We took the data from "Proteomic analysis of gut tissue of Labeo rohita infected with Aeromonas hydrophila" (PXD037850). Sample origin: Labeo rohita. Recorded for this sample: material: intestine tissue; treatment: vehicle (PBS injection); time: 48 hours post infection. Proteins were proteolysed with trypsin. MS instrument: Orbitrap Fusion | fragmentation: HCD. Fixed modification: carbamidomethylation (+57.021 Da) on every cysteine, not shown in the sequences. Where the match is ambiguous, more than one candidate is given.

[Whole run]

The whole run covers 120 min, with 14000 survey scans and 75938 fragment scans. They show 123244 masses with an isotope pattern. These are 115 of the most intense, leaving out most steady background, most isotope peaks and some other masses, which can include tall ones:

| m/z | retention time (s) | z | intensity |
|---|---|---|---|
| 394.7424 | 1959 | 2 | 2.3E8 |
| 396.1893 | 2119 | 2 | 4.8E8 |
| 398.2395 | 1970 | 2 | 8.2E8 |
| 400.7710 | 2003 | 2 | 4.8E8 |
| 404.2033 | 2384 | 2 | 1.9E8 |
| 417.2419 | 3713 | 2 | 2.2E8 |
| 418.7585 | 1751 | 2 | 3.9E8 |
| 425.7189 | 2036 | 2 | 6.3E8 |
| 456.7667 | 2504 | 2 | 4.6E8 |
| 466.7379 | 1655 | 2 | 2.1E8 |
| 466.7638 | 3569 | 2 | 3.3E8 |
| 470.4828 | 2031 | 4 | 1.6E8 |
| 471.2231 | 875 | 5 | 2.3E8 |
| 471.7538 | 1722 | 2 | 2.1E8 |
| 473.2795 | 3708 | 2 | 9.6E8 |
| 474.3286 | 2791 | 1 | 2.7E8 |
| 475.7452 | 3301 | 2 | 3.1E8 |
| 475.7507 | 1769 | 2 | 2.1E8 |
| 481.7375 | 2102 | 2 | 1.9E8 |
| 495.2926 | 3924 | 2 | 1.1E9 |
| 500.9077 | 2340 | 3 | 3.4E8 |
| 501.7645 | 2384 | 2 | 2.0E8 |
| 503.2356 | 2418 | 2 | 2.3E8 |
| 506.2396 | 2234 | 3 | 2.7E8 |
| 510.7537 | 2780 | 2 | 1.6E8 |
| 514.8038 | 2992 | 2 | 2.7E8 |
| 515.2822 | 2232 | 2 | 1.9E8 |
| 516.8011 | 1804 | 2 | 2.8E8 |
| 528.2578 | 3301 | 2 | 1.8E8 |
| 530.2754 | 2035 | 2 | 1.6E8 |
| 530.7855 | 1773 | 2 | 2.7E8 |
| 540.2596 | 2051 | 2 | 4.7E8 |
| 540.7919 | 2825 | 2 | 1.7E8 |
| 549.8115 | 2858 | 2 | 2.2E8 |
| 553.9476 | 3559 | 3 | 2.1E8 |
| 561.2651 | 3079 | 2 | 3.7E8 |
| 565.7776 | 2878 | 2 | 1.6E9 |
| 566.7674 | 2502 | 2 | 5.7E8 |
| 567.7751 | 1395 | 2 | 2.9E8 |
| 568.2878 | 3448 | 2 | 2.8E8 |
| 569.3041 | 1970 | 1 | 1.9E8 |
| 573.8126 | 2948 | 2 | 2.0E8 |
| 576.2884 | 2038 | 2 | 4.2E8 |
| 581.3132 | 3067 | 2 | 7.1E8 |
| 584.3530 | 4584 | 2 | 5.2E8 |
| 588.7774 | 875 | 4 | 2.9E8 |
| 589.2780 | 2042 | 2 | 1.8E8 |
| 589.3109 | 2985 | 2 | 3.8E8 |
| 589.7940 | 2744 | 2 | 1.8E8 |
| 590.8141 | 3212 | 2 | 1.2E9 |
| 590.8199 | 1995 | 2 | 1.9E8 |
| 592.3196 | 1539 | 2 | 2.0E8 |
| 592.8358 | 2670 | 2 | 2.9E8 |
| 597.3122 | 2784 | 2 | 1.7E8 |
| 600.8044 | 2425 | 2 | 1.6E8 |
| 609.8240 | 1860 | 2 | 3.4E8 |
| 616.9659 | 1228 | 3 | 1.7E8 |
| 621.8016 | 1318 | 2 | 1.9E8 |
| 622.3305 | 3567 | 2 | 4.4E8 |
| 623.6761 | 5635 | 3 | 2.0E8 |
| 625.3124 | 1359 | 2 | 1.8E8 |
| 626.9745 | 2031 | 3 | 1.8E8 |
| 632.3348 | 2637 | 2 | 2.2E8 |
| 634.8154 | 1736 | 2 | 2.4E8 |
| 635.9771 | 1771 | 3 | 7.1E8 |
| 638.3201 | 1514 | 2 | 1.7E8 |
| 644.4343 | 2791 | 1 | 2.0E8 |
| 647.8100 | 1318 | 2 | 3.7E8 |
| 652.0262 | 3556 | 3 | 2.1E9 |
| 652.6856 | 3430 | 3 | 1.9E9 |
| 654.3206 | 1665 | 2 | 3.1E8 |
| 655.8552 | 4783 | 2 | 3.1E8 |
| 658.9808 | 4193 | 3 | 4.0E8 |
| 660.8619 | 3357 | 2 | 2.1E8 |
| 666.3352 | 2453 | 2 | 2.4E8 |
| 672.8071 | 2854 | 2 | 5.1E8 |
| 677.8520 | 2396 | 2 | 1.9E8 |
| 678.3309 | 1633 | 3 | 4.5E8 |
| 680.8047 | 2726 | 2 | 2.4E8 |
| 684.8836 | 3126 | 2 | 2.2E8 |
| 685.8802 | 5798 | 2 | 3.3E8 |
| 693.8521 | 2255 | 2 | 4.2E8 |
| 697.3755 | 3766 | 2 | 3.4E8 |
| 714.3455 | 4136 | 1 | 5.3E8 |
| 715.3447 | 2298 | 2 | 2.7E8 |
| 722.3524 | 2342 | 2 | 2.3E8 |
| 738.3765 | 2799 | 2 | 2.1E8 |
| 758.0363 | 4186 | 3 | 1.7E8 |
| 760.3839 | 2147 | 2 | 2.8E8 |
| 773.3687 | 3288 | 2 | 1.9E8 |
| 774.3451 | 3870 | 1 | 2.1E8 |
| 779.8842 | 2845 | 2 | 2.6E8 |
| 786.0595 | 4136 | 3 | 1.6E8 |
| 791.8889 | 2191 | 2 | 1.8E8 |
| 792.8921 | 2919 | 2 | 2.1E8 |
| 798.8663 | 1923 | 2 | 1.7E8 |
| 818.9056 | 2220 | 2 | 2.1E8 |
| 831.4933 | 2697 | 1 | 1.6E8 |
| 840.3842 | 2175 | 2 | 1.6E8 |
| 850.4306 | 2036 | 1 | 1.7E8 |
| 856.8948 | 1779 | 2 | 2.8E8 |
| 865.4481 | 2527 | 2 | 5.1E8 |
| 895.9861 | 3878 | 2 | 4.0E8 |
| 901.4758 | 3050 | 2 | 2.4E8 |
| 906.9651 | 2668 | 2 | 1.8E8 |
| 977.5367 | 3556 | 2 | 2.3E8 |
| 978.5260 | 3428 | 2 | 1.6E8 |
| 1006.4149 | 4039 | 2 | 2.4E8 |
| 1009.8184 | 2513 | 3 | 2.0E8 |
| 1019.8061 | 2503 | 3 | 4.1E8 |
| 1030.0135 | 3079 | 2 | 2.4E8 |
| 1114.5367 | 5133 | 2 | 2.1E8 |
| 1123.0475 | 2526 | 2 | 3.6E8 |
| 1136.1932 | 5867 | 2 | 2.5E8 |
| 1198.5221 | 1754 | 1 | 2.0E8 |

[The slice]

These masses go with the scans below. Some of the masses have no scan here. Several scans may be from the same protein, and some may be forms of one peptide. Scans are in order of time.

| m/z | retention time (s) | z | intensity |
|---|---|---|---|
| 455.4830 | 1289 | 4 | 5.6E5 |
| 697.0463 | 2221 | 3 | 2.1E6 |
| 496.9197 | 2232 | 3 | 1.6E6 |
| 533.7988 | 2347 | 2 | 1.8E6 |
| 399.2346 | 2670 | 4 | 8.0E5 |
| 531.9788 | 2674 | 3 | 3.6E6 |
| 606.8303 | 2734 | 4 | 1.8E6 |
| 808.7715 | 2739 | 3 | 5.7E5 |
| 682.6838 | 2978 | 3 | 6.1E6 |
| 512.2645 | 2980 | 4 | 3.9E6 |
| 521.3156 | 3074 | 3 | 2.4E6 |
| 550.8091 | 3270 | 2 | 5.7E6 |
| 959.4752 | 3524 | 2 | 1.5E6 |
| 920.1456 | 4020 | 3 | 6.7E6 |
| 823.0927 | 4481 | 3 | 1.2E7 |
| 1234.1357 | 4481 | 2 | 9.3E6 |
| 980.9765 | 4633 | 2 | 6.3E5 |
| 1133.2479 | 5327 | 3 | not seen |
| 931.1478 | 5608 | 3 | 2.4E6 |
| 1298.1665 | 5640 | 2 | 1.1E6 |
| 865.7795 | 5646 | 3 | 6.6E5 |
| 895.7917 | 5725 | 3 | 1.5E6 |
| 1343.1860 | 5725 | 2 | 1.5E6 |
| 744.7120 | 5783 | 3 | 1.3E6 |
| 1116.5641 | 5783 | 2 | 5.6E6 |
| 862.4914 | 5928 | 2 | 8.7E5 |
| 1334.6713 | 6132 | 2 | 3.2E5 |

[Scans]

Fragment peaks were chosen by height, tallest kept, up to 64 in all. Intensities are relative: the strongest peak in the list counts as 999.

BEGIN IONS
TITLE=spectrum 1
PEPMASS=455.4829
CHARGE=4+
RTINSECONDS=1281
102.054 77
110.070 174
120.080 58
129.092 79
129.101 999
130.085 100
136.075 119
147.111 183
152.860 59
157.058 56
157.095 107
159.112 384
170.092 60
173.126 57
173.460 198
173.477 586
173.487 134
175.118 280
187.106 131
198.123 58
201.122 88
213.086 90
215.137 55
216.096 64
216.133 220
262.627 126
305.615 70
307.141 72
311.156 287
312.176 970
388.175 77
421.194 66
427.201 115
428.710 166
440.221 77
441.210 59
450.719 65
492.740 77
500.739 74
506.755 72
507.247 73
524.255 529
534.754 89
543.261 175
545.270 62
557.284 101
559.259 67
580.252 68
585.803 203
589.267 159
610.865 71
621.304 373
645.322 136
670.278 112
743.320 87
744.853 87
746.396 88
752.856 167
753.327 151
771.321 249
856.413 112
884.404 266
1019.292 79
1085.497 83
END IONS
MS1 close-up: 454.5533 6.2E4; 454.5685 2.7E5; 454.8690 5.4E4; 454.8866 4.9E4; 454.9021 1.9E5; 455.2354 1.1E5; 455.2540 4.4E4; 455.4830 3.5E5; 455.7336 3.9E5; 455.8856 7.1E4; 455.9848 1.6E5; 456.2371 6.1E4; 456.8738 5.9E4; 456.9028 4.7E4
Putative IDs:
1. VSKPGERDDTLPPDHR (99%)
Protein: a variant or close relative of Calpastatin (H4Q32_019634, A0ABQ8LNR3)
Interpreted peaks: immonium E (102.054), immonium H (110.070), a(2)+ (159.112), y(1)+ (175.118), b(2)+ (187.106), y(4)++ (262.627), y(5)++ (311.156), y(2)+ (312.176), y(3)+ (427.201), internal-PGER (440.221), b(9)++ (492.740), y(4)+ (524.255), b(10)++ (543.261), y(5)+ (621.304), internal-PGERDD (670.278), y(13)++ (752.856)

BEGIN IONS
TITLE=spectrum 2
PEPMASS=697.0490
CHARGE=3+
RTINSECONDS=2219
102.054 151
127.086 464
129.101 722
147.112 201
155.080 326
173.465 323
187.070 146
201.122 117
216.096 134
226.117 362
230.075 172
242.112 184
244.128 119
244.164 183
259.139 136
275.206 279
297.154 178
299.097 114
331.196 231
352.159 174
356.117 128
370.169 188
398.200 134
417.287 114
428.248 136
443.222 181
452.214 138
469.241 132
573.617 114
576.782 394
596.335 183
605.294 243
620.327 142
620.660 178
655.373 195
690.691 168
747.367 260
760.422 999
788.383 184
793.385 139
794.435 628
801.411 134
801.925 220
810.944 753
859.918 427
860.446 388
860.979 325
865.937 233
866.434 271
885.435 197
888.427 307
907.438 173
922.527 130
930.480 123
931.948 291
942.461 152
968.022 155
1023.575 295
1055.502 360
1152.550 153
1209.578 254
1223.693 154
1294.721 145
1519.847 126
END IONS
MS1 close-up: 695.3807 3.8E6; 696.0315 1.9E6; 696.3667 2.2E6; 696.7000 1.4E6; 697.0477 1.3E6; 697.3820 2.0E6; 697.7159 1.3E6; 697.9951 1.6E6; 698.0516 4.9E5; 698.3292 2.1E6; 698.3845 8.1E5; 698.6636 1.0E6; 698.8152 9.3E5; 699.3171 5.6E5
Putative IDs:
1. GPSQVTPQATVTKPTPAPSPK (99%)
Protein: Calpastatin (H4Q32_019634, A0ABQ8LNR3)
Interpreted peaks: a(2)+ (127.086), y(1)-H2O+ (129.101), y(1)+ (147.112), b(2)+ (155.080), internal-VT (201.122), internal-SQ (216.096), internal-PQ (226.117), b(3)+ (242.112), y(2)+ (244.164), internal-PQA (297.154), y(3)+ (331.196), b(4)-H2O+ (352.159), b(4)+ (370.169), internal-TPQA (398.200), y(4)+ (428.248), b(5)-NH3+ (452.214), b(5)+ (469.241), y(6)+ (596.335), y(15)++ (760.422), y(8)+ (794.435), y(16)++ (810.944), b(9)+ (866.434), y(9)+ (922.527), y(19)++ (968.022), y(10)+ (1023.575), y(12)+ (1223.693), y(13)+ (1294.721), y(15)+ (1519.847)

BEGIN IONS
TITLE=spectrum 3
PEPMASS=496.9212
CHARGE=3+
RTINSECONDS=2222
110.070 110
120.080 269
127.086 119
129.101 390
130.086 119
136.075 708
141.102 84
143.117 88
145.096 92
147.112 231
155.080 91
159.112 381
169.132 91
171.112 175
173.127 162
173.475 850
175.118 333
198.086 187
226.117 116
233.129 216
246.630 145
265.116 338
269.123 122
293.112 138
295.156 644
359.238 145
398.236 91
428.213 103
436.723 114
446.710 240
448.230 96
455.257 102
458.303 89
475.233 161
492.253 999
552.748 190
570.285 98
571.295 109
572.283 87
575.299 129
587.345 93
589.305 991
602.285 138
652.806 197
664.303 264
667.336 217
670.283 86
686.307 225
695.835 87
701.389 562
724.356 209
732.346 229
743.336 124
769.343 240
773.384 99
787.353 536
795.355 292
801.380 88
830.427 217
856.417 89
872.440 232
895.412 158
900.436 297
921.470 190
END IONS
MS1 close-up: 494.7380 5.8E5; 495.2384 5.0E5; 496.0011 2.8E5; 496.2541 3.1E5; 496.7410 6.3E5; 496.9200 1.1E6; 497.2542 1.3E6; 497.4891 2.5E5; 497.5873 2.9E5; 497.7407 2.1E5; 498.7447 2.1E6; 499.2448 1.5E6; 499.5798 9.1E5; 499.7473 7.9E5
Putative IDs:
1. VGEREDTLPPGYR (99%)
Protein: Calpastatin (H4Q32_019634, A0ABQ8LNR3)
Interpreted peaks: a(2)+ (129.101), immonium Y (136.075), y(1)+ (175.118), y(4)++ (246.630), y(5)++ (295.156), y(4)+ (492.253), y(5)-NH3+ (572.283), y(5)+ (589.305), b(6)+ (686.307), b(7)-H2O+ (769.343), b(7)+ (787.353), a(8)+ (872.440), b(8)+ (900.436)

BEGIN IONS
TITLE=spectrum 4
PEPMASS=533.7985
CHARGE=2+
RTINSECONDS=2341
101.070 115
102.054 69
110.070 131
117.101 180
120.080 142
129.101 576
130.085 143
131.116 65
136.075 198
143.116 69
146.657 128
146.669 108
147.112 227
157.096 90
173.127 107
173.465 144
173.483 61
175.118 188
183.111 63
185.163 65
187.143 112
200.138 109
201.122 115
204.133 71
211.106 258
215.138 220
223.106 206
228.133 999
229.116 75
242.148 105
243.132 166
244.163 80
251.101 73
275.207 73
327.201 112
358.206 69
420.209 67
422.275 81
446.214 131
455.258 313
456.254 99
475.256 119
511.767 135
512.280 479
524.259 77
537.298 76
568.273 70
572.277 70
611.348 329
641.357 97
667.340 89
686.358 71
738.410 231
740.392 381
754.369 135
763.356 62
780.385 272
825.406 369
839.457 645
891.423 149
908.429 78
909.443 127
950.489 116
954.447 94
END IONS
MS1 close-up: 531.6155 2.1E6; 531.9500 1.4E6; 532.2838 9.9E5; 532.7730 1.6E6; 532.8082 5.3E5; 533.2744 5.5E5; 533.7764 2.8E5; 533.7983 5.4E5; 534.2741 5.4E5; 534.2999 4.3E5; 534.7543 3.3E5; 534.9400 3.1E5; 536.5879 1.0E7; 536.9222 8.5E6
Putative IDs:
1. VQVEVGPPGGK (99%)
Protein: Calpastatin (H4Q32_019634, A0ABQ8LNR3)
Interpreted peaks: immonium Q (101.070), immonium E (102.054), y(1)-H2O+ (129.101), y(1)-NH3+ (130.085), y(1)+ (147.112), internal-VG (157.096), a(2)+ (200.138), internal-VE-CO (201.122), y(2)+ (204.133), b(2)-NH3+ (211.106), b(2)+ (228.133), internal-VE (229.116), b(3)+ (327.201), y(4)+ (358.206), y(5)+ (455.258), y(10)-H2O++ (475.256), y(6)+ (512.280), b(5)-H2O+ (537.298), y(7)+ (611.348), y(8)+ (740.392), y(9)+ (839.457), y(10)-NH3+ (950.489)

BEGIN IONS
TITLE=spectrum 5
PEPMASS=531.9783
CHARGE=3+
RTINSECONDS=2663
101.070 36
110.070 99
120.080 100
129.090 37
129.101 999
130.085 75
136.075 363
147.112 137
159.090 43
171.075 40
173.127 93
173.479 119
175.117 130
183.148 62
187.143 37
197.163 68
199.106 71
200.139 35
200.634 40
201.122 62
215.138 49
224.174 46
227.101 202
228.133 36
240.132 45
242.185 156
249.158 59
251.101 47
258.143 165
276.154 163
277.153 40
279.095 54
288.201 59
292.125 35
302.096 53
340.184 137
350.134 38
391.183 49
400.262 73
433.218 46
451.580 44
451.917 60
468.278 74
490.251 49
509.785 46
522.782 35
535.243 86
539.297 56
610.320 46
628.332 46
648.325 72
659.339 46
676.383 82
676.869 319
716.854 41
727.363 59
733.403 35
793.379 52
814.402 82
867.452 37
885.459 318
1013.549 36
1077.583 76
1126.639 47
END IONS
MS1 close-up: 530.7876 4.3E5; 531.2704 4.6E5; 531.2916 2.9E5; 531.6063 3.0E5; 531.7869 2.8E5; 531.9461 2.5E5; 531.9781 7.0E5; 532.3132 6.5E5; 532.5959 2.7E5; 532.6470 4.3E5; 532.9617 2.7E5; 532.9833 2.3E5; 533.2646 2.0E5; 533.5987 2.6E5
Putative IDs:
1. KLPELKPGQIVDEK (99%)
Protein: Calpastatin (H4Q32_019634, A0ABQ8LNR3)
Interpreted peaks: immonium Q (101.070), y(1)-H2O+ (129.101), y(1)-NH3+ (130.085), y(1)+ (147.112), b(2)-H2O+ (224.174), b(2)+ (242.185), y(2)-H2O+ (258.143), y(2)+ (276.154), internal-LPE (340.184), y(3)+ (391.183), y(12)+++ (451.580), y(12)+++ iso1 (451.917), b(4)+ (468.278), y(4)+ (490.251), y(12)++ (676.869), y(13)++ (733.403), y(8)-H2O+ (867.452), y(8)+ (885.459), y(9)+ (1013.549), y(10)+ (1126.639)

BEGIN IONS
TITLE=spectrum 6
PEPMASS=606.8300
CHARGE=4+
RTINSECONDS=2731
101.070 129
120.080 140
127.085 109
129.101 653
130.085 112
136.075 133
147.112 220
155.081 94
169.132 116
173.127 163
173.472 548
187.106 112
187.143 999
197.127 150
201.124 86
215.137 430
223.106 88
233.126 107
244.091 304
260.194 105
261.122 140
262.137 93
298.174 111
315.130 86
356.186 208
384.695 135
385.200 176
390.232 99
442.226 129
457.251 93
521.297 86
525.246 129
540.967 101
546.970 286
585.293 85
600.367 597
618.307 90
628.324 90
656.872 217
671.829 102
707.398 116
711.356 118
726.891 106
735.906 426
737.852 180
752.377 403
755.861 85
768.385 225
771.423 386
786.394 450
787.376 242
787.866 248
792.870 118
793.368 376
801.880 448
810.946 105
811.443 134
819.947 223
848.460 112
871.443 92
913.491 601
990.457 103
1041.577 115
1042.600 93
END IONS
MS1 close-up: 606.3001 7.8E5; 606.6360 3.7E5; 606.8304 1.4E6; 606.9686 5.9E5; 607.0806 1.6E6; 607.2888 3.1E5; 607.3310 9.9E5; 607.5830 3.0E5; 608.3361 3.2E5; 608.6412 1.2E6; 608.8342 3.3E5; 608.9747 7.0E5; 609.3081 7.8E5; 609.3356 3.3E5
Putative IDs:
1. VPTVSSGTGPAGTTAVKPTDPLKDK (99%)
Protein: Calpastatin (H4Q32_019634, A0ABQ8LNR3)
Interpreted peaks: internal-GP-CO (127.085), y(1)-H2O+ (129.101), y(1)-NH3+ (130.085), y(1)+ (147.112), internal-GP (155.081), a(2)+ (169.132), internal-TV-CO (173.127), y(3)-NH3++ (187.106), b(2)+ (197.127), internal-TV (201.124), y(2)+ (262.137), b(3)+ (298.174), y(3)+ (390.232), internal-KPTD (442.226), y(8)++ (457.251), y(9)++ (521.297), y(16)+++ (546.970), y(5)+ (600.367), b(7)+ (628.324), y(12)++ (656.872), y(13)++ (707.398), b(8)-H2O+ (711.356), y(14)++ (735.906), b(9)-H2O+ (768.385), y(15)++ (771.423), b(9)+ (786.394), y(16)-H2O++ (810.946), y(16)-NH3++ (811.443), y(16)++ (819.947), y(17)++ (848.460), y(8)+ (913.491), y(9)+ (1041.577)

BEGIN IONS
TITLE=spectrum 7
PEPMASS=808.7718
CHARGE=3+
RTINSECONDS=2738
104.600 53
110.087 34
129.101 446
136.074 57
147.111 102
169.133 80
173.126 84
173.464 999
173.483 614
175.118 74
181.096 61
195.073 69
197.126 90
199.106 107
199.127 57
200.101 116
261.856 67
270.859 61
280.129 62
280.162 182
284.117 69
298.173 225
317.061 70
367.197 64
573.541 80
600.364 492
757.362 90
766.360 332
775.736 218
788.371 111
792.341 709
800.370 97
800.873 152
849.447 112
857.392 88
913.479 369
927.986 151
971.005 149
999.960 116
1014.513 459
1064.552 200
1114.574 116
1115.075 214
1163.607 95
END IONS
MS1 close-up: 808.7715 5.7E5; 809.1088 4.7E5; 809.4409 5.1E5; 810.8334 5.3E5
The same neutral mass as scan 6, in a different charge state and at about the same time. Recurring here: that scan's b(2)+, b(3)+, y(1)+, y(5)+ and y(8)+.
Putative IDs:
1. VPTVSSGTGPAGTTAVKPTDPLKDK (60%)
Protein: Calpastatin (H4Q32_019634, A0ABQ8LNR3), if the peptide is right
Interpreted peaks: y(1)-H2O+ (129.101), y(1)+ (147.111), a(2)+ (169.133), b(2)+ (197.126), b(3)-H2O+ (280.162), b(3)+ (298.173), y(5)+ (600.364), y(24)+++ (775.736), y(8)+ (913.479), y(20)++ (971.005), y(21)++ (1014.513), y(23)++ (1114.574), y(23)++ iso1 (1115.075)

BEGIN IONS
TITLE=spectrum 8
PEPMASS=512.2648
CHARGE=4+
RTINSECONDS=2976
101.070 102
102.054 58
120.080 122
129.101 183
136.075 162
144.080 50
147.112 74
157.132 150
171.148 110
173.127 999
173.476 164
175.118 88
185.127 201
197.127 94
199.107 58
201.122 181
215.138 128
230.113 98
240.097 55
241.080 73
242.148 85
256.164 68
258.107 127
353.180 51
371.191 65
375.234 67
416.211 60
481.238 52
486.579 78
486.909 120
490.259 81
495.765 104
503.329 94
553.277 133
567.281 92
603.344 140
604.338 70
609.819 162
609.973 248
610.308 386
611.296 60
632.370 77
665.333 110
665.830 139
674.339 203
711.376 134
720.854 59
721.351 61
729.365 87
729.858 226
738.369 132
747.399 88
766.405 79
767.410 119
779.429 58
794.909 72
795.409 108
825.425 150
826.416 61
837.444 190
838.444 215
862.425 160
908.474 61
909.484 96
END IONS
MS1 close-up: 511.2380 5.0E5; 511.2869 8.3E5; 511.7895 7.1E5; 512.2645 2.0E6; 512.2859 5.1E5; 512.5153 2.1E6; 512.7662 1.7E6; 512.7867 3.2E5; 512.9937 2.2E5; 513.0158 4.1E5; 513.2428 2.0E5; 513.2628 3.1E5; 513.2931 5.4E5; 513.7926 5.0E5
Putative IDs:
1. SLQEIQELDKDDESLRK (99%)
Protein: Rho GDP-dissociation inhibitor 1 (ROHU_012273, A0A498LI33)
Interpreted peaks: immonium Q (101.070), immonium E (102.054), y(1)-H2O+ (129.101), y(1)+ (147.112), a(2)+ (173.127), b(2)+ (201.122), internal-LQE-H2O (353.180), internal-LQE (371.191), y(8)++ (495.765), y(4)+ (503.329), y(9)++ (553.277), y(10)++ (609.819), y(5)+ (632.370), y(11)-H2O++ (665.333), y(11)-NH3++ (665.830), y(11)++ (674.339), y(12)-H2O++ (729.365), y(12)-NH3++ (729.858), y(12)++ (738.369), y(6)+ (747.399), y(13)++ (794.909), y(13)++ iso1 (795.409), y(7)+ (862.425)
Another precursor seems to contribute: LAAYIDTVR/2 at m/z 511.29, with y(1)+ (175.118), b(2)+ (185.127), b(3)+ (256.164), y(3)+ (375.234), y(4)+ (490.259), y(5)+ (603.344), y(6)+ (766.405), y(7)+ (837.444)

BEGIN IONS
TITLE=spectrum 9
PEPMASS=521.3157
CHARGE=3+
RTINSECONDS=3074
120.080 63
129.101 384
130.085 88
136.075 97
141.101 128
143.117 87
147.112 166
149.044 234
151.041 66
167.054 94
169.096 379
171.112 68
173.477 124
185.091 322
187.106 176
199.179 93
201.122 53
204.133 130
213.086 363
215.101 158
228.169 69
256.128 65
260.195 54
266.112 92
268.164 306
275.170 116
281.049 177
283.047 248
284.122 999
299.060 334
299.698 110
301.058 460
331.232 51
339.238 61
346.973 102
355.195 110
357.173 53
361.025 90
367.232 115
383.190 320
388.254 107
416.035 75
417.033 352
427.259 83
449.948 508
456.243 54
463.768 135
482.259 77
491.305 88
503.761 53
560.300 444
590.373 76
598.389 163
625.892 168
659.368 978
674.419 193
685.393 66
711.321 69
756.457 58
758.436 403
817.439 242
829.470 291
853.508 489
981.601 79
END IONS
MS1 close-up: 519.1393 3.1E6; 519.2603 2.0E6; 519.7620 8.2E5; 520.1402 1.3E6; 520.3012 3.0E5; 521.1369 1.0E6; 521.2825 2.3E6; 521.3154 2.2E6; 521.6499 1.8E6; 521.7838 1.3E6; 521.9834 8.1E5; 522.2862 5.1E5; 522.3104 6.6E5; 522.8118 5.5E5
Putative IDs:
1. VDPAVVKPSAPAVALK (99%)
Protein: Calpastatin (H4Q32_019634, A0ABQ8LNR3)
Interpreted peaks: y(1)-H2O+ (129.101), y(1)-NH3+ (130.085), y(1)+ (147.112), a(2)+ (187.106), b(2)+ (215.101), internal-PSA (256.128), y(2)+ (260.195), internal-PAV (268.164), internal-DPA (284.122), y(6)++ (299.698), y(3)+ (331.232), a(4)+ (355.195), internal-PAVV (367.232), b(4)+ (383.190), y(9)++ (427.259), y(14)+++ (449.948), b(5)+ (482.259), y(10)++ (491.305), y(12)++ (590.373), y(6)+ (598.389), y(13)++ (625.892), y(14)++ (674.419), y(8)+ (756.457), y(9)+ (853.508), y(10)+ (981.601)

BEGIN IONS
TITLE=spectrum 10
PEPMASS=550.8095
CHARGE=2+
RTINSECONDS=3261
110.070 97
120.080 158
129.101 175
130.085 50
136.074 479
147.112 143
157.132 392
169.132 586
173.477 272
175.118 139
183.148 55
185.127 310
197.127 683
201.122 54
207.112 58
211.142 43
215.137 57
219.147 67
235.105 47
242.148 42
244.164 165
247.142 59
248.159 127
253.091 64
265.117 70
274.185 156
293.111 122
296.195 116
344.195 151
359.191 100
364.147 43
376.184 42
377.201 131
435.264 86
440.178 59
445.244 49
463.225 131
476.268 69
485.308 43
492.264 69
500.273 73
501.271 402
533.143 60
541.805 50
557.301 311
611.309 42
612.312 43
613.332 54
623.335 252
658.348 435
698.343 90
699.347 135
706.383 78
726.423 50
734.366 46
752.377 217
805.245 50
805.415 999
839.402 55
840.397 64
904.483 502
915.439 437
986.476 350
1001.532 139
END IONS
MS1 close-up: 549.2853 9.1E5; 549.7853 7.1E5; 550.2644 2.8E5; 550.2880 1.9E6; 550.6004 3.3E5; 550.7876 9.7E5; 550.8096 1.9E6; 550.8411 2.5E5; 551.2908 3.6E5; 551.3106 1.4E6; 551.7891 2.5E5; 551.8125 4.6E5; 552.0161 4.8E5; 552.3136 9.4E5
Putative IDs:
1. VPVFTGPEVR (99%)
Protein: Calpastatin (H4Q32_019634, A0ABQ8LNR3)
Interpreted peaks: immonium F (120.080), a(2)+ (169.132), y(1)+ (175.118), b(2)+ (197.127), internal-VF-CO (219.147), internal-VF (247.142), y(2)+ (274.185), b(3)+ (296.195), internal-PVF (344.195), internal-PVFT (445.244), y(9)-H2O++ (492.264), y(9)++ (501.271), p-H2O++ (541.805), y(5)+ (557.301), y(6)+ (658.348), y(7)+ (805.415), y(8)+ (904.483), y(9)+ (1001.532)

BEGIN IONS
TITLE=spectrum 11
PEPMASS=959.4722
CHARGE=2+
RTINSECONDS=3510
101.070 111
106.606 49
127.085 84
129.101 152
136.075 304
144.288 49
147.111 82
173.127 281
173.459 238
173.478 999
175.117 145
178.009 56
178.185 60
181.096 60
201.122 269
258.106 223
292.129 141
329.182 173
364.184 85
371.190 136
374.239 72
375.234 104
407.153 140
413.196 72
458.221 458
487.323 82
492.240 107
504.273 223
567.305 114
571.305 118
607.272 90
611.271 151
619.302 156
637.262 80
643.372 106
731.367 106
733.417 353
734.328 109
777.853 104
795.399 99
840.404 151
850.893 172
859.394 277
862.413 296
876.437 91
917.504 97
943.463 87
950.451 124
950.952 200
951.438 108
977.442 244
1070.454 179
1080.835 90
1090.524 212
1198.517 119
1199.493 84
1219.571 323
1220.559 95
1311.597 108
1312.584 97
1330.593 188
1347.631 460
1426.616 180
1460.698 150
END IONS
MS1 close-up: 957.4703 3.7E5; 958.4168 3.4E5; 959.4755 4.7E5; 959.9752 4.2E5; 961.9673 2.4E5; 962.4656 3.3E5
Relative to scan 8, the neutral mass is about 128.10 Da lighter. Recurring here: that scan's b(2)+. Shifted by that mass: that scan's y(4)+ to 375.234 (y(3)+ here), y(5)+ to 504.273 (y(4)+ here), y(6)+ to 619.302 (y(5)+ here), y(7)+ to 734.328 (y(6)+ here).
Putative IDs:
1. SLQEIQELDKDDESLR (99%)
Protein: Rho GDP-dissociation inhibitor 1 (ROHU_012273, A0A498LI33)
Interpreted peaks: immonium Q (101.070), a(2)+ (173.127), y(1)+ (175.117), b(2)+ (201.122), internal-QE (258.106), b(3)+ (329.182), internal-LQE (371.190), y(3)+ (375.234), b(4)+ (458.221), y(4)+ (504.273), b(5)+ (571.305), y(5)+ (619.302), y(6)+ (734.328), y(14)-NH3++ (850.893), y(14)++ (859.394), y(7)+ (862.413), p-H2O++ (950.451), p-NH3++ (950.952), y(8)+ (977.442), y(9)+ (1090.524), y(10)+ (1219.571), y(11)-NH3+ (1330.593), y(11)+ (1347.631), y(12)+ (1460.698)
Another precursor seems to contribute: SLYQDIQDDTKGDYEK/2 at m/z 959.44, with y(1)+ (147.111), b(3)+ (364.184), b(4)+ (492.240), y(7)+ (840.404), y(9)+ (1070.454), y(10)+ (1198.517), y(11)+ (1311.597), y(12)+ (1426.616)

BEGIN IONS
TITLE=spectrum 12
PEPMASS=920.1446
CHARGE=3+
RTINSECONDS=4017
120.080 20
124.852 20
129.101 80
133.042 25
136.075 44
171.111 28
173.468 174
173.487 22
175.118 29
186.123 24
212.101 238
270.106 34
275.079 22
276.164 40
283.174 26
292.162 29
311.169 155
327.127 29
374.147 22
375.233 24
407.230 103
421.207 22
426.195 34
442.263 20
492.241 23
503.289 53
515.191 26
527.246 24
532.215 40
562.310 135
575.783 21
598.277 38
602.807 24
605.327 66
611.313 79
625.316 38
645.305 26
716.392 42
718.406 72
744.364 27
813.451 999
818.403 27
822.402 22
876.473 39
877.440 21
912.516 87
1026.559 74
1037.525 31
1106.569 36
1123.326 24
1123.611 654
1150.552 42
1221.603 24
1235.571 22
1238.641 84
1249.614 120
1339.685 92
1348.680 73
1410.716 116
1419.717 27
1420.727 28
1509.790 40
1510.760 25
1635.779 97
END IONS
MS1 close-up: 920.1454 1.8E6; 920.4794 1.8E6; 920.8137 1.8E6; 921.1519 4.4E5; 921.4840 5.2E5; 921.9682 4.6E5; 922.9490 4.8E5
Putative IDs:
1. YKEALLGTCNVVATDPNVPNVQVTR (99%)
Protein: Rho GDP-dissociation inhibitor 1 (ROHU_012273, A0A498LI33)
Interpreted peaks: immonium C(cam) (133.042), immonium Y (136.075), internal-LG (171.111), y(1)+ (175.118), internal-PN (212.101), internal-CN (275.079), y(2)+ (276.164), b(2)+ (292.162), internal-PNV (311.169), internal-DPN (327.127), internal-CNV (374.147), y(3)+ (375.233), y(7)++ (407.230), b(3)+ (421.207), internal-DPNV (426.195), internal-KEAL (442.263), b(4)+ (492.241), y(4)+ (503.289), y(10)++ (562.310), b(10)++ (575.783), b(5)+ (605.327), y(11)-NH3++ (611.313), b(11)++ (625.316), y(6)+ (716.392), b(6)+ (718.406), y(7)+ (813.451), b(15)++ (818.403), b(8)+ (876.473), y(8)+ (912.516), y(9)+ (1026.559), y(10)+ (1123.611), b(10)+ (1150.552), y(11)-NH3+ (1221.603), y(11)+ (1238.641), b(11)+ (1249.614), y(12)+ (1339.685), b(12)+ (1348.680), y(13)+ (1410.716), b(13)+ (1419.717), b(13)+ iso1 (1420.727), y(14)+ (1509.790), b(15)+ (1635.779)

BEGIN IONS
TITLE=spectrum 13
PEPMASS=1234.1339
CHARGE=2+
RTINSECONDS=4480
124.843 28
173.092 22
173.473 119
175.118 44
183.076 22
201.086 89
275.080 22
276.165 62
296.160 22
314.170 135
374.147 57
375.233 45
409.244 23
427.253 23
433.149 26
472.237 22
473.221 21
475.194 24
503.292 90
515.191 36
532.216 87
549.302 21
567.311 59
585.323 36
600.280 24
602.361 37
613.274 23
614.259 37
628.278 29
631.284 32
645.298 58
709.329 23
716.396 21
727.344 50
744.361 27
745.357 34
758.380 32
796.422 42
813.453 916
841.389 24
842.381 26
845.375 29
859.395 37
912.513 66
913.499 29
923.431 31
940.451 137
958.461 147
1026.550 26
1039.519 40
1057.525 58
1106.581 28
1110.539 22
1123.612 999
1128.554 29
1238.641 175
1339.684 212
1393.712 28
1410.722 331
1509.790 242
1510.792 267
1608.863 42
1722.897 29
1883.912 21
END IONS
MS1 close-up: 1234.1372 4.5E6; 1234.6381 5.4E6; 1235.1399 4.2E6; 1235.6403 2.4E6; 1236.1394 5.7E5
Relative to scan 12, the neutral mass is about 291.16 Da lighter. Recurring here: scan 12's y(7)+, y(8)+, y(9)+, y(10)+, y(11)+, y(12)+, y(13)+ and y(14)+. Moved by the same mass: scan 12's b(4)+ to 201.086 (b(2)+ here), b(5)+ to 314.170 (b(3)+ here), b(6)+ to 427.253 (b(4)+ here), b(8)+ to 585.323 (b(6)+ here), b(10)+ to 859.395 (b(8)+ here).
Putative IDs:
1. EALLGTCNVVATDPNVPNVQVTR (99%)
Protein: Rho GDP-dissociation inhibitor 1 (ROHU_012273, A0A498LI33)
Interpreted peaks: a(2)+ (173.092), y(1)+ (175.118), b(2)-H2O+ (183.076), b(2)+ (201.086), internal-CN (275.080), y(2)+ (276.165), b(3)-H2O+ (296.160), b(3)+ (314.170), internal-CNV (374.147), y(3)+ (375.233), b(4)-H2O+ (409.244), b(4)+ (427.253), internal-GTCN (433.149), internal-TCNV (475.194), y(4)+ (503.292), b(6)-H2O+ (567.311), b(6)+ (585.323), y(5)+ (602.361), y(6)+ (716.396), b(7)-H2O+ (727.344), b(7)+ (745.357), y(7)-NH3+ (796.422), y(7)+ (813.453), b(8)-H2O+ (841.389), b(8)+ (859.395), y(8)+ (912.513), b(9)-H2O+ (940.451), b(9)+ (958.461), y(9)+ (1026.550), b(10)-H2O+ (1039.519), b(10)+ (1057.525), y(10)-NH3+ (1106.581), b(11)-H2O+ (1110.539), y(10)+ (1123.612), b(11)+ (1128.554), y(11)+ (1238.641), y(12)+ (1339.684), y(13)-NH3+ (1393.712), y(13)+ (1410.722), y(14)+ (1509.790), y(14)+ iso1 (1510.792), y(15)+ (1608.863), y(16)+ (1722.897)

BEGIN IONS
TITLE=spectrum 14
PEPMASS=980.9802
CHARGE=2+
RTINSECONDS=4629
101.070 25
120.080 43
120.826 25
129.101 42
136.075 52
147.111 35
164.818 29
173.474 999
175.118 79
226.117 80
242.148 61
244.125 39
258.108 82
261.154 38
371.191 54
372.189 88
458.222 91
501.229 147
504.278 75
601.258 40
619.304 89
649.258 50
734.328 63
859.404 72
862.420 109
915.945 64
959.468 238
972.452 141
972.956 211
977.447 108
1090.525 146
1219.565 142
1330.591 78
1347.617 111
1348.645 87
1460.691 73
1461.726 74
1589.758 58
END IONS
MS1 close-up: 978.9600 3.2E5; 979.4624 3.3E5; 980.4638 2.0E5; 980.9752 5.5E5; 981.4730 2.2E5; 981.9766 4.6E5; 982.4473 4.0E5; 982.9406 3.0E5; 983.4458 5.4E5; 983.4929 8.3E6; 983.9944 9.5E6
Relative to scan 11, this peptide measures about 43.02 Da heavier. Recurring here: scan 11's y(6)+, y(7)+, y(8)+, y(9)+, y(10)+, y(11)+, y(12)+ and y(14)++. Moved by the same mass: scan 11's b(3)+ to 372.189, b(4)+ to 501.229.
Putative IDs:
1. [Carbamyl]-SLQEIQELDKDDESLR (90%)
Protein: Rho GDP-dissociation inhibitor 1 (ROHU_012273, A0A498LI33)
Interpreted peaks: immonium Q (101.070), y(1)+ (175.118), b(2)-H2O+ (226.117), internal-LQ (242.148), b(2)+ (244.125), internal-QE (258.108), internal-LQE (371.191), b(3)+ (372.189), b(4)+ (501.229), y(4)+ (504.278), y(5)+ (619.304), y(6)+ (734.328), y(14)++ (859.404), y(7)+ (862.420), y(15)++ (915.945), p-NH3++ (972.452), p-NH3++ iso1 (972.956), y(8)+ (977.447), y(9)+ (1090.525), y(10)+ (1219.565), y(11)-NH3+ (1330.591), y(11)+ (1347.617), y(12)+ (1460.691), y(13)+ (1589.758)

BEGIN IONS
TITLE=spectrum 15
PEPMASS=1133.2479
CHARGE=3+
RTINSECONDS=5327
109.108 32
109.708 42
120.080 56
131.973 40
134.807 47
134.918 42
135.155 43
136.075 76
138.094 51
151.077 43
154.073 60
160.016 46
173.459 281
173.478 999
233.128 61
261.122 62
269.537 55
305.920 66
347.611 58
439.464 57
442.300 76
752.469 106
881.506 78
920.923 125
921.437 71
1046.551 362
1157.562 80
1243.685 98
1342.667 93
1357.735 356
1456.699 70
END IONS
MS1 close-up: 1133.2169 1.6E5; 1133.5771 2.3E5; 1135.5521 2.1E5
Putative IDs:
1. YPPPEKQPSLSSDDALDILSGGFTEPAAAPVVK picked at isotope +1 (60%)
Protein: Calpastatin (H4Q32_019634, A0ABQ8LNR3), if the peptide is right
Interpreted peaks: immonium F (120.080), immonium Y (136.075), a(2)+ (233.128), b(2)+ (261.122), y(4)+ (442.300), y(8)+ (752.469), y(9)+ (881.506), b(17)++ (920.923), y(13)+ (1243.685)

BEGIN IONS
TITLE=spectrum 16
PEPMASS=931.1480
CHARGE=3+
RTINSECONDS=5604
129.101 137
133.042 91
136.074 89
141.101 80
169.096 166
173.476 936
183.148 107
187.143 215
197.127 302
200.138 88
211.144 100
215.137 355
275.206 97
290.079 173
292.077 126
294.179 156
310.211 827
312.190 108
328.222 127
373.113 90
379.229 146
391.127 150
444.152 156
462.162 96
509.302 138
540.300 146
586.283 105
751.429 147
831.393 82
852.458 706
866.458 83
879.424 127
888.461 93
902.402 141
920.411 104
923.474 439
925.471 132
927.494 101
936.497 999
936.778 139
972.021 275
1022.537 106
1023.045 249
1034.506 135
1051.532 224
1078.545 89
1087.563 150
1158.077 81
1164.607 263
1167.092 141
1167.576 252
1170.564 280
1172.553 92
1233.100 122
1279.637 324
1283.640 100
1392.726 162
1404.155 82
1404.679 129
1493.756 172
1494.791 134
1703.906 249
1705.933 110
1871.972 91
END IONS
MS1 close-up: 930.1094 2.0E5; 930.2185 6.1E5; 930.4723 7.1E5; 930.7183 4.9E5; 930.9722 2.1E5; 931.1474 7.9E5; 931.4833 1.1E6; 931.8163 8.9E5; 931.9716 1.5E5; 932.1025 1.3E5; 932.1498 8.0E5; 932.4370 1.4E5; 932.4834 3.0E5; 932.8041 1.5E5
Putative IDs:
1. LTLMCETAPAPLTLDLQGDLESFKK (99%)
Protein: Rho GDP-dissociation inhibitor 1 (ROHU_012273, A0A498LI33)
Interpreted peaks: y(1)-H2O+ (129.101), immonium C(cam) (133.042), internal-AP-CO (141.101), internal-AP (169.096), internal-PL-CO (183.148), a(2)+ (187.143), b(2)-H2O+ (197.127), internal-PL (211.144), b(2)+ (215.137), y(2)+ (275.206), internal-CE (290.079), internal-MC (292.077), internal-PLT-H2O (294.179), b(3)-H2O+ (310.211), internal-PLT (312.190), b(3)+ (328.222), internal-CET-H2O (373.113), internal-PAPL (379.229), internal-CET (391.127), internal-CETA (462.162), y(4)+ (509.302), internal-PLTLD (540.300), y(6)+ (751.429), y(15)++ (852.458), y(7)+ (866.458), b(8)-H2O+ (902.402), b(8)+ (920.411), y(8)+ (923.474), p-NH3+++ (925.471), y(17)-H2O++ (927.494), y(17)++ (936.497), y(18)++ (972.021), y(19)++ (1022.537), y(19)++ iso1 (1023.045), y(9)-NH3+ (1034.506), y(9)+ (1051.532), y(20)-NH3++ (1078.545), y(21)-H2O++ (1158.077), y(10)+ (1164.607), y(21)++ (1167.092), y(11)+ (1279.637), y(12)+ (1392.726), y(13)+ (1493.756), y(15)+ (1703.906), y(17)+ (1871.972)

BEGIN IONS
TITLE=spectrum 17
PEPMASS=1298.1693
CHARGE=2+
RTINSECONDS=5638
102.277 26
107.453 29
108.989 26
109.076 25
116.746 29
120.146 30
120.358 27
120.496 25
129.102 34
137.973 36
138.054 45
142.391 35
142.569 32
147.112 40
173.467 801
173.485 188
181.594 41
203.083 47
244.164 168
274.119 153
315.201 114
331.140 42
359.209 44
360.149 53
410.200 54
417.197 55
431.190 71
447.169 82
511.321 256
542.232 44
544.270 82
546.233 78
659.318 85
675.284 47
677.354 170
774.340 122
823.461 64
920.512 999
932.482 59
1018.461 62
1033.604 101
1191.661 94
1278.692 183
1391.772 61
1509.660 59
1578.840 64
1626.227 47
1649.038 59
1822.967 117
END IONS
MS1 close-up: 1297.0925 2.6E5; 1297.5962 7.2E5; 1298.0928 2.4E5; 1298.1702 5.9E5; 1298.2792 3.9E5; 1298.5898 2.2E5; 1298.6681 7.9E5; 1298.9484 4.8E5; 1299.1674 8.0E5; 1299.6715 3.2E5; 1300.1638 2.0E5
Putative IDs:
1. VSTEELDPFDALSGTLPPSQPVAPK (99%)
Protein: Calpastatin (H4Q32_019634, A0ABQ8LNR3)
Interpreted peaks: y(1)-H2O+ (129.102), y(1)+ (147.112), y(2)+ (244.164), y(3)+ (315.201), internal-DPF (360.149), internal-PPSQ (410.200), b(4)+ (417.197), internal-PFDA (431.190), internal-STEE (447.169), y(5)+ (511.321), internal-PFDAL (544.270), b(5)+ (546.233), b(6)+ (659.318), b(7)+ (774.340), y(8)+ (823.461), y(9)+ (920.512), b(9)+ (1018.461), y(10)+ (1033.604), y(12)+ (1191.661), y(13)+ (1278.692), y(14)+ (1391.772)

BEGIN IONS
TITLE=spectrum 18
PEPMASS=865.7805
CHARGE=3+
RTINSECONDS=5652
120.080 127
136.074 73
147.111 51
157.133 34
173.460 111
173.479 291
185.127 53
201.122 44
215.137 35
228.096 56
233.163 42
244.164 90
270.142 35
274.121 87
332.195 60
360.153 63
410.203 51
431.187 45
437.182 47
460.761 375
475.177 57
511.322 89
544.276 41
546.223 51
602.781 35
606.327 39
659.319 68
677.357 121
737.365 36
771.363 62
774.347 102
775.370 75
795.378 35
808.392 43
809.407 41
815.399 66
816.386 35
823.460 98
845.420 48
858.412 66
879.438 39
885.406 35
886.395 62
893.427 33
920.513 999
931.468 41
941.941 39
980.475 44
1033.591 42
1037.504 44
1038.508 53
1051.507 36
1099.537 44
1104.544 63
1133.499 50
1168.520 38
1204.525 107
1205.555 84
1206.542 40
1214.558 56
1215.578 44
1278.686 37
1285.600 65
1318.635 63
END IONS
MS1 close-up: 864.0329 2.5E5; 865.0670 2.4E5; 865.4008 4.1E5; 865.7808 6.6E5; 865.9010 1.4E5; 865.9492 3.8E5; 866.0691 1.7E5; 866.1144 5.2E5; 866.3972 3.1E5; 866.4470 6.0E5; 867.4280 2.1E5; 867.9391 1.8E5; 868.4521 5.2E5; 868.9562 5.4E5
Same neutral mass as scan 17, in a different charge state and at about the same time. Recurring here: scan 17's b(7)+, y(1)+, y(2)+, y(5)+, y(8)+, y(9)+, y(10)+ and y(13)+.
Putative IDs:
1. VSTEELDPFDALSGTLPPSQPVAPK (90%)
Protein: Calpastatin (H4Q32_019634, A0ABQ8LNR3)
Interpreted peaks: immonium F (120.080), y(1)+ (147.111), internal-AL-CO (157.133), internal-AL (185.127), internal-LS (201.122), internal-TL (215.137), y(2)+ (244.164), b(3)-H2O+ (270.142), internal-DPF (360.153), internal-PPSQ (410.203), internal-PFDA (431.187), y(9)++ (460.761), internal-DPFD (475.177), y(5)+ (511.322), internal-PFDAL (544.276), b(6)+ (659.319), b(7)+ (774.347), y(8)+ (823.460), y(9)+ (920.513), y(10)+ (1033.591), b(10)+ (1133.499), b(11)+ (1204.525), y(13)+ (1278.686)

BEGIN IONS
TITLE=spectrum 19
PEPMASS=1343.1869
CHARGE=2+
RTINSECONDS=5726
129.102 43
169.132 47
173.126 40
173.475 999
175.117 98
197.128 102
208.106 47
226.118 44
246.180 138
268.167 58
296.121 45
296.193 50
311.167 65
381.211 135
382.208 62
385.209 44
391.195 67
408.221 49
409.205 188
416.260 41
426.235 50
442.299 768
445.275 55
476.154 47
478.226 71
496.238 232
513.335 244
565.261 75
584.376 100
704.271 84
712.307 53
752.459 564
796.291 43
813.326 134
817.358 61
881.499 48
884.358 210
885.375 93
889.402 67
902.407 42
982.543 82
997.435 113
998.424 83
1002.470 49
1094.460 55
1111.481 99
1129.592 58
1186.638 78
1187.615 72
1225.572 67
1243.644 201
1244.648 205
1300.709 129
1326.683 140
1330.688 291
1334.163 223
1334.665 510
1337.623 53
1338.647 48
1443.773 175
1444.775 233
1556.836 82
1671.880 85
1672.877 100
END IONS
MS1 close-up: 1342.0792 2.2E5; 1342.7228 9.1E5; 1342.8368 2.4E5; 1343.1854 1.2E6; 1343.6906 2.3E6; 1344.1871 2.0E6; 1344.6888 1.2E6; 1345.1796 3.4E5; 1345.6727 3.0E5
Putative IDs:
1. QPSLSSDDALDILSGGFTEPAAAPVVK (99%)
Protein: Calpastatin (H4Q32_019634, A0ABQ8LNR3)
Interpreted peaks: y(1)-H2O+ (129.102), internal-PV-CO (169.132), internal-PV (197.128), b(2)-H2O+ (208.106), b(2)+ (226.118), y(2)+ (246.180), b(3)-NH3+ (296.121), internal-PVV (296.193), internal-PAAA (311.167), b(4)-H2O+ (408.221), b(4)-NH3+ (409.205), b(4)+ (426.235), y(4)+ (442.299), b(5)-NH3+ (496.238), y(5)+ (513.335), y(6)+ (584.376), y(8)+ (752.459), b(8)-NH3+ (813.326), y(9)+ (881.499), b(9)-NH3+ (884.358), y(10)+ (982.543), b(10)-NH3+ (997.435), b(11)-H2O+ (1111.481), y(12)+ (1186.638), y(13)+ (1243.644), y(13)+ iso1 (1244.648), y(14)+ (1330.688), p-H2O++ (1334.163), p-NH3++ (1334.665), b(13)-NH3+ (1338.647), y(15)+ (1443.773), y(15)+ iso1 (1444.775), y(16)+ (1556.836), y(17)+ (1671.880), y(17)+ iso1 (1672.877)

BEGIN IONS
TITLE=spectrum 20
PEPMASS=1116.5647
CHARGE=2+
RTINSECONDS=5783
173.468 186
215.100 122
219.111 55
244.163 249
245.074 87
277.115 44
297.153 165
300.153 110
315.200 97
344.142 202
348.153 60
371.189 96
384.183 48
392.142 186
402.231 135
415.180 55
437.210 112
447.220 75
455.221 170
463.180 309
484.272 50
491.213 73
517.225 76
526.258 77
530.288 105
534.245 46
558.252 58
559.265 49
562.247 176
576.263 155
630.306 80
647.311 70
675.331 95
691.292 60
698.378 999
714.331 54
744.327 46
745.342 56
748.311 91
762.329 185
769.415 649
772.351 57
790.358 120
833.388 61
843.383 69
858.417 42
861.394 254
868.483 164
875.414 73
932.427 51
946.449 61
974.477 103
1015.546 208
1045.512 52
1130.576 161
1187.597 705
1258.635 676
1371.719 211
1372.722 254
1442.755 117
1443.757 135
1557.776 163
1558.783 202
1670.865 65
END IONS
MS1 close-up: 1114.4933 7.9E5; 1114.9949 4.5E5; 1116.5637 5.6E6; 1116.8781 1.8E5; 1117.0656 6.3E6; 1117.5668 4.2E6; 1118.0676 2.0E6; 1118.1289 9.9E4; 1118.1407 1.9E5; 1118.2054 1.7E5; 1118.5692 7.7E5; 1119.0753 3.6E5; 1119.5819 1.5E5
Putative IDs:
1. VDEFALDALAGDFVAPAQSAPK (99%)
Protein: Calpastatin (H4Q32_019634, A0ABQ8LNR3)
Interpreted peaks: b(2)+ (215.100), internal-FA (219.111), y(2)+ (244.163), internal-DE (245.074), internal-EF (277.115), internal-PAQ (297.153), internal-ALD (300.153), y(3)+ (315.200), b(3)+ (344.142), internal-EFA (348.153), internal-ALDA (371.189), internal-PAQS (384.183), internal-DEF (392.142), y(4)+ (402.231), internal-FALD (447.220), internal-PAQSA (455.221), internal-DEFA (463.180), b(4)+ (491.213), y(5)+ (530.288), b(5)+ (562.247), b(6)+ (675.331), y(7)+ (698.378), y(8)+ (769.415), b(7)-H2O+ (772.351), b(7)+ (790.358), b(8)-H2O+ (843.383), b(8)+ (861.394), y(9)+ (868.483), b(9)+ (974.477), y(10)+ (1015.546), b(10)+ (1045.512), y(11)+ (1130.576), y(12)+ (1187.597), y(13)+ (1258.635), y(14)+ (1371.719), y(14)+ iso1 (1372.722), y(15)+ (1442.755), y(15)+ iso1 (1443.757), y(16)+ (1557.776), y(16)+ iso1 (1558.783), y(17)+ (1670.865)

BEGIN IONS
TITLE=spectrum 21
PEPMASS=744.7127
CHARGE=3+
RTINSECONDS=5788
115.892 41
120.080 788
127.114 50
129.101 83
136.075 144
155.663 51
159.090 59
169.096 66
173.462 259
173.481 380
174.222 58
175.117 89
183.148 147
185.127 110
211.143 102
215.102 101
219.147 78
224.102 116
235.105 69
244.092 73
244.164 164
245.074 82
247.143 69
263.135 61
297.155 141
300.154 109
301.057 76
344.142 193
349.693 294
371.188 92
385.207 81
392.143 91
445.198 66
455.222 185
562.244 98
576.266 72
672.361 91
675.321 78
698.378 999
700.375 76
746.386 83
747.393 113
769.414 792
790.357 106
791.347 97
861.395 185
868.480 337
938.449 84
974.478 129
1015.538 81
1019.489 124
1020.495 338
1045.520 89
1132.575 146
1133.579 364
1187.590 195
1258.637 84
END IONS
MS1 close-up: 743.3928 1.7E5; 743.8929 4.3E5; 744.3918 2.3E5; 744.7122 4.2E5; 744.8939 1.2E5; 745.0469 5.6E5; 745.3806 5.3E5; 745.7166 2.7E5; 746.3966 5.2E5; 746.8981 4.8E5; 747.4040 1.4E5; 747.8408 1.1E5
Same neutral mass as scan 20, in a different charge state and at about the same time. Shared peaks include scan 20's b(10)+, y(2)+, y(7)+, y(8)+, y(9)+, y(10)+, y(12)+ and y(13)+.
Putative IDs:
1. VDEFALDALAGDFVAPAQSAPK (99%)
Protein: Calpastatin (H4Q32_019634, A0ABQ8LNR3)
Interpreted peaks: immonium F (120.080), y(1)-H2O+ (129.101), internal-AP (169.096), internal-AL (185.127), b(2)+ (215.102), internal-FV-CO (219.147), internal-AGD (244.092), y(2)+ (244.164), internal-DE (245.074), internal-FV (247.143), internal-PAQ (297.155), internal-ALD (300.154), b(3)+ (344.142), y(7)++ (349.693), internal-ALDA (371.188), y(8)++ (385.207), internal-DEF (392.143), internal-PAQSA (455.222), b(5)+ (562.244), b(6)+ (675.321), y(7)+ (698.378), y(8)+ (769.414), b(7)+ (790.357), b(8)+ (861.395), y(9)+ (868.480), b(9)+ (974.478), y(10)+ (1015.538), b(10)+ (1045.520), y(12)+ (1187.590), y(13)+ (1258.637)

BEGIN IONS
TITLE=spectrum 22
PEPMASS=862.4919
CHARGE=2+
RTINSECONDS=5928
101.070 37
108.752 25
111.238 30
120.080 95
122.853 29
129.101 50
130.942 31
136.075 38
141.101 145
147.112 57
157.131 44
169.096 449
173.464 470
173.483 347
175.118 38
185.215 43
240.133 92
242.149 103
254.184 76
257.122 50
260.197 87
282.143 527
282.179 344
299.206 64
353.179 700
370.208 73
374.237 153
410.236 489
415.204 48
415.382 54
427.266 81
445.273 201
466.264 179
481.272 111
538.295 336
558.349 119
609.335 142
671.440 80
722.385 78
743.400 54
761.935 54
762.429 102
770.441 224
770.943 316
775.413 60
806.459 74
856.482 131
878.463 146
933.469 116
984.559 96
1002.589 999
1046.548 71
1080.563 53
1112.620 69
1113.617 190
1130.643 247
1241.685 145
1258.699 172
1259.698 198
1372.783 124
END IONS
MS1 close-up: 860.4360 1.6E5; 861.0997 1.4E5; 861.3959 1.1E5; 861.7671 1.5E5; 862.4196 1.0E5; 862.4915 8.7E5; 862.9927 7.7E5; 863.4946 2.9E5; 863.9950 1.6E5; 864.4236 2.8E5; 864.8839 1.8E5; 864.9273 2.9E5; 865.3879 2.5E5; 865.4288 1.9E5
Putative IDs:
1. [Acetyl]-AAPALQQPSFLLANLK (99%)
Protein: Sphingomyelin phosphodiesterase 4 (H4Q32_019527, A0ABQ8LMH5)
Interpreted peaks: immonium Q (101.070), immonium F (120.080), y(1)-H2O+ (129.101), internal-AP-CO (141.101), y(1)+ (147.112), internal-AP (169.096), internal-APA (240.133), internal-LQ (242.149), internal-QQ (257.122), y(2)+ (260.197), b(3)+ (282.143), internal-PAL (282.179), b(4)+ (353.179), internal-LQQ (370.208), y(3)+ (374.237), internal-PALQ (410.236), y(4)-H2O+ (427.266), y(4)+ (445.273), b(5)+ (466.264), internal-PALQQ (538.295), y(5)+ (558.349), y(6)+ (671.440), b(7)+ (722.385), y(14)-NH3++ (761.935), y(14)++ (770.441), y(14)++ iso1 (770.943), y(9)+ (1002.589), y(10)-NH3+ (1113.617), y(10)+ (1130.643), y(11)-NH3+ (1241.685), y(11)+ (1258.699), y(11)+ iso1 (1259.698)

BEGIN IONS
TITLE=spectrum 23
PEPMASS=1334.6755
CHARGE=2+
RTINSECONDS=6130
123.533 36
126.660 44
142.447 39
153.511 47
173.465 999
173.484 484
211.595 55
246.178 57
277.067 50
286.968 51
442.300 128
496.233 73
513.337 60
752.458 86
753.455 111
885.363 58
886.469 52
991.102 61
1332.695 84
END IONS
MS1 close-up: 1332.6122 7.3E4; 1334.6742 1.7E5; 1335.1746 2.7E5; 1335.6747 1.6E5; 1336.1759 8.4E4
Compared with scan 19, this peptide measures about 17.02 Da lighter. Shared peaks include that scan's y(2)+, y(4)+, y(5)+ and y(8)+.
Putative IDs:
1. [Gln->pyro-Glu]-QPSLSSDDALDILSGGFTEPAAAPVVK (60%)
Protein: Calpastatin (H4Q32_019634, A0ABQ8LNR3), if the peptide is right
Interpreted peaks: y(2)+ (246.178), y(4)+ (442.300), b(5)+ (496.233), y(5)+ (513.337), y(8)+ (752.458)

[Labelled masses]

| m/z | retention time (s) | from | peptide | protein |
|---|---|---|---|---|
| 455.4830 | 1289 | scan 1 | VSKPGERDDTLPPDHR | a variant or close relative of Calpastatin (A0ABQ8LNR3) |
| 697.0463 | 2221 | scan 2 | GPSQVTPQATVTKPTPAPSPK | Calpastatin (A0ABQ8LNR3) |
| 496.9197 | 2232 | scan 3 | VGEREDTLPPGYR | Calpastatin (A0ABQ8LNR3) |
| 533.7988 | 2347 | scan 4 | VQVEVGPPGGK | Calpastatin (A0ABQ8LNR3) |
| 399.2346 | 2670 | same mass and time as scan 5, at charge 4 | KLPELKPGQIVDEK | Calpastatin (A0ABQ8LNR3) |
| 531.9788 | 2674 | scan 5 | KLPELKPGQIVDEK | Calpastatin (A0ABQ8LNR3) |
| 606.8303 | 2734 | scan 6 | VPTVSSGTGPAGTTAVKPTDPLKDK | Calpastatin (A0ABQ8LNR3) |
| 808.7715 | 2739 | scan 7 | VPTVSSGTGPAGTTAVKPTDPLKDK (uncertain) | Calpastatin (A0ABQ8LNR3), if the peptide is right |
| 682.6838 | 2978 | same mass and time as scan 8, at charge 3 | SLQEIQELDKDDESLRK | Rho GDP-dissociation inhibitor 1 (A0A498LI33) |
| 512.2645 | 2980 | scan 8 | SLQEIQELDKDDESLRK | Rho GDP-dissociation inhibitor 1 (A0A498LI33) |
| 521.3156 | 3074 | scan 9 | VDPAVVKPSAPAVALK | Calpastatin (A0ABQ8LNR3) |
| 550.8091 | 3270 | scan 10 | VPVFTGPEVR | Calpastatin (A0ABQ8LNR3) |
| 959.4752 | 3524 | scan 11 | SLQEIQELDKDDESLR | Rho GDP-dissociation inhibitor 1 (A0A498LI33) |
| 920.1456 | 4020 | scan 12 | YKEALLGTCNVVATDPNVPNVQVTR | Rho GDP-dissociation inhibitor 1 (A0A498LI33) |
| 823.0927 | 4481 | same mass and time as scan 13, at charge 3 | EALLGTCNVVATDPNVPNVQVTR | Rho GDP-dissociation inhibitor 1 (A0A498LI33) |
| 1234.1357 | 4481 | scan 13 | EALLGTCNVVATDPNVPNVQVTR | Rho GDP-dissociation inhibitor 1 (A0A498LI33) |
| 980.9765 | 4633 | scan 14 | [Carbamyl]-SLQEIQELDKDDESLR | Rho GDP-dissociation inhibitor 1 (A0A498LI33) |
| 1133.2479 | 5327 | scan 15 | YPPPEKQPSLSSDDALDILSGGFTEPAAAPVVK picked at isotope +1 (uncertain) | Calpastatin (A0ABQ8LNR3), if the peptide is right |
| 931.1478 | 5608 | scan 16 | LTLMCETAPAPLTLDLQGDLESFKK | Rho GDP-dissociation inhibitor 1 (A0A498LI33) |
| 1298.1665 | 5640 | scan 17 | VSTEELDPFDALSGTLPPSQPVAPK | Calpastatin (A0ABQ8LNR3) |
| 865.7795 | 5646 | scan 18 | VSTEELDPFDALSGTLPPSQPVAPK | Calpastatin (A0ABQ8LNR3) |
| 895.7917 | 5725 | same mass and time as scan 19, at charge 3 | QPSLSSDDALDILSGGFTEPAAAPVVK | Calpastatin (A0ABQ8LNR3) |
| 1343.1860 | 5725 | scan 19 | QPSLSSDDALDILSGGFTEPAAAPVVK | Calpastatin (A0ABQ8LNR3) |
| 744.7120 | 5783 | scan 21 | VDEFALDALAGDFVAPAQSAPK | Calpastatin (A0ABQ8LNR3) |
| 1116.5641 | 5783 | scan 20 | VDEFALDALAGDFVAPAQSAPK | Calpastatin (A0ABQ8LNR3) |
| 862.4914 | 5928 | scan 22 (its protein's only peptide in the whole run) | [Acetyl]-AAPALQQPSFLLANLK | Sphingomyelin phosphodiesterase 4 (A0ABQ8LMH5) (rests on one peptide) |
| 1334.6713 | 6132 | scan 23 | [Gln->pyro-Glu]-QPSLSSDDALDILSGGFTEPAAAPVVK (uncertain) | Calpastatin (A0ABQ8LNR3), if the peptide is right |

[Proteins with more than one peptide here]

- Scans 1, 2, 3, 4, 5, 6, 9, 10, 17, 18, 19, 20 and 21: 11 peptides of Calpastatin (H4Q32_019634, A0ABQ8LNR3) or of its close relatives. Scans 7, 15 and 23 may belong here too.
- Scans 8, 11, 12, 13, 14 and 16: 5 peptides of Rho GDP-dissociation inhibitor 1 (ROHU_012273, A0A498LI33). These scans cover residues 52-93 and 123-147 of its 252 residues.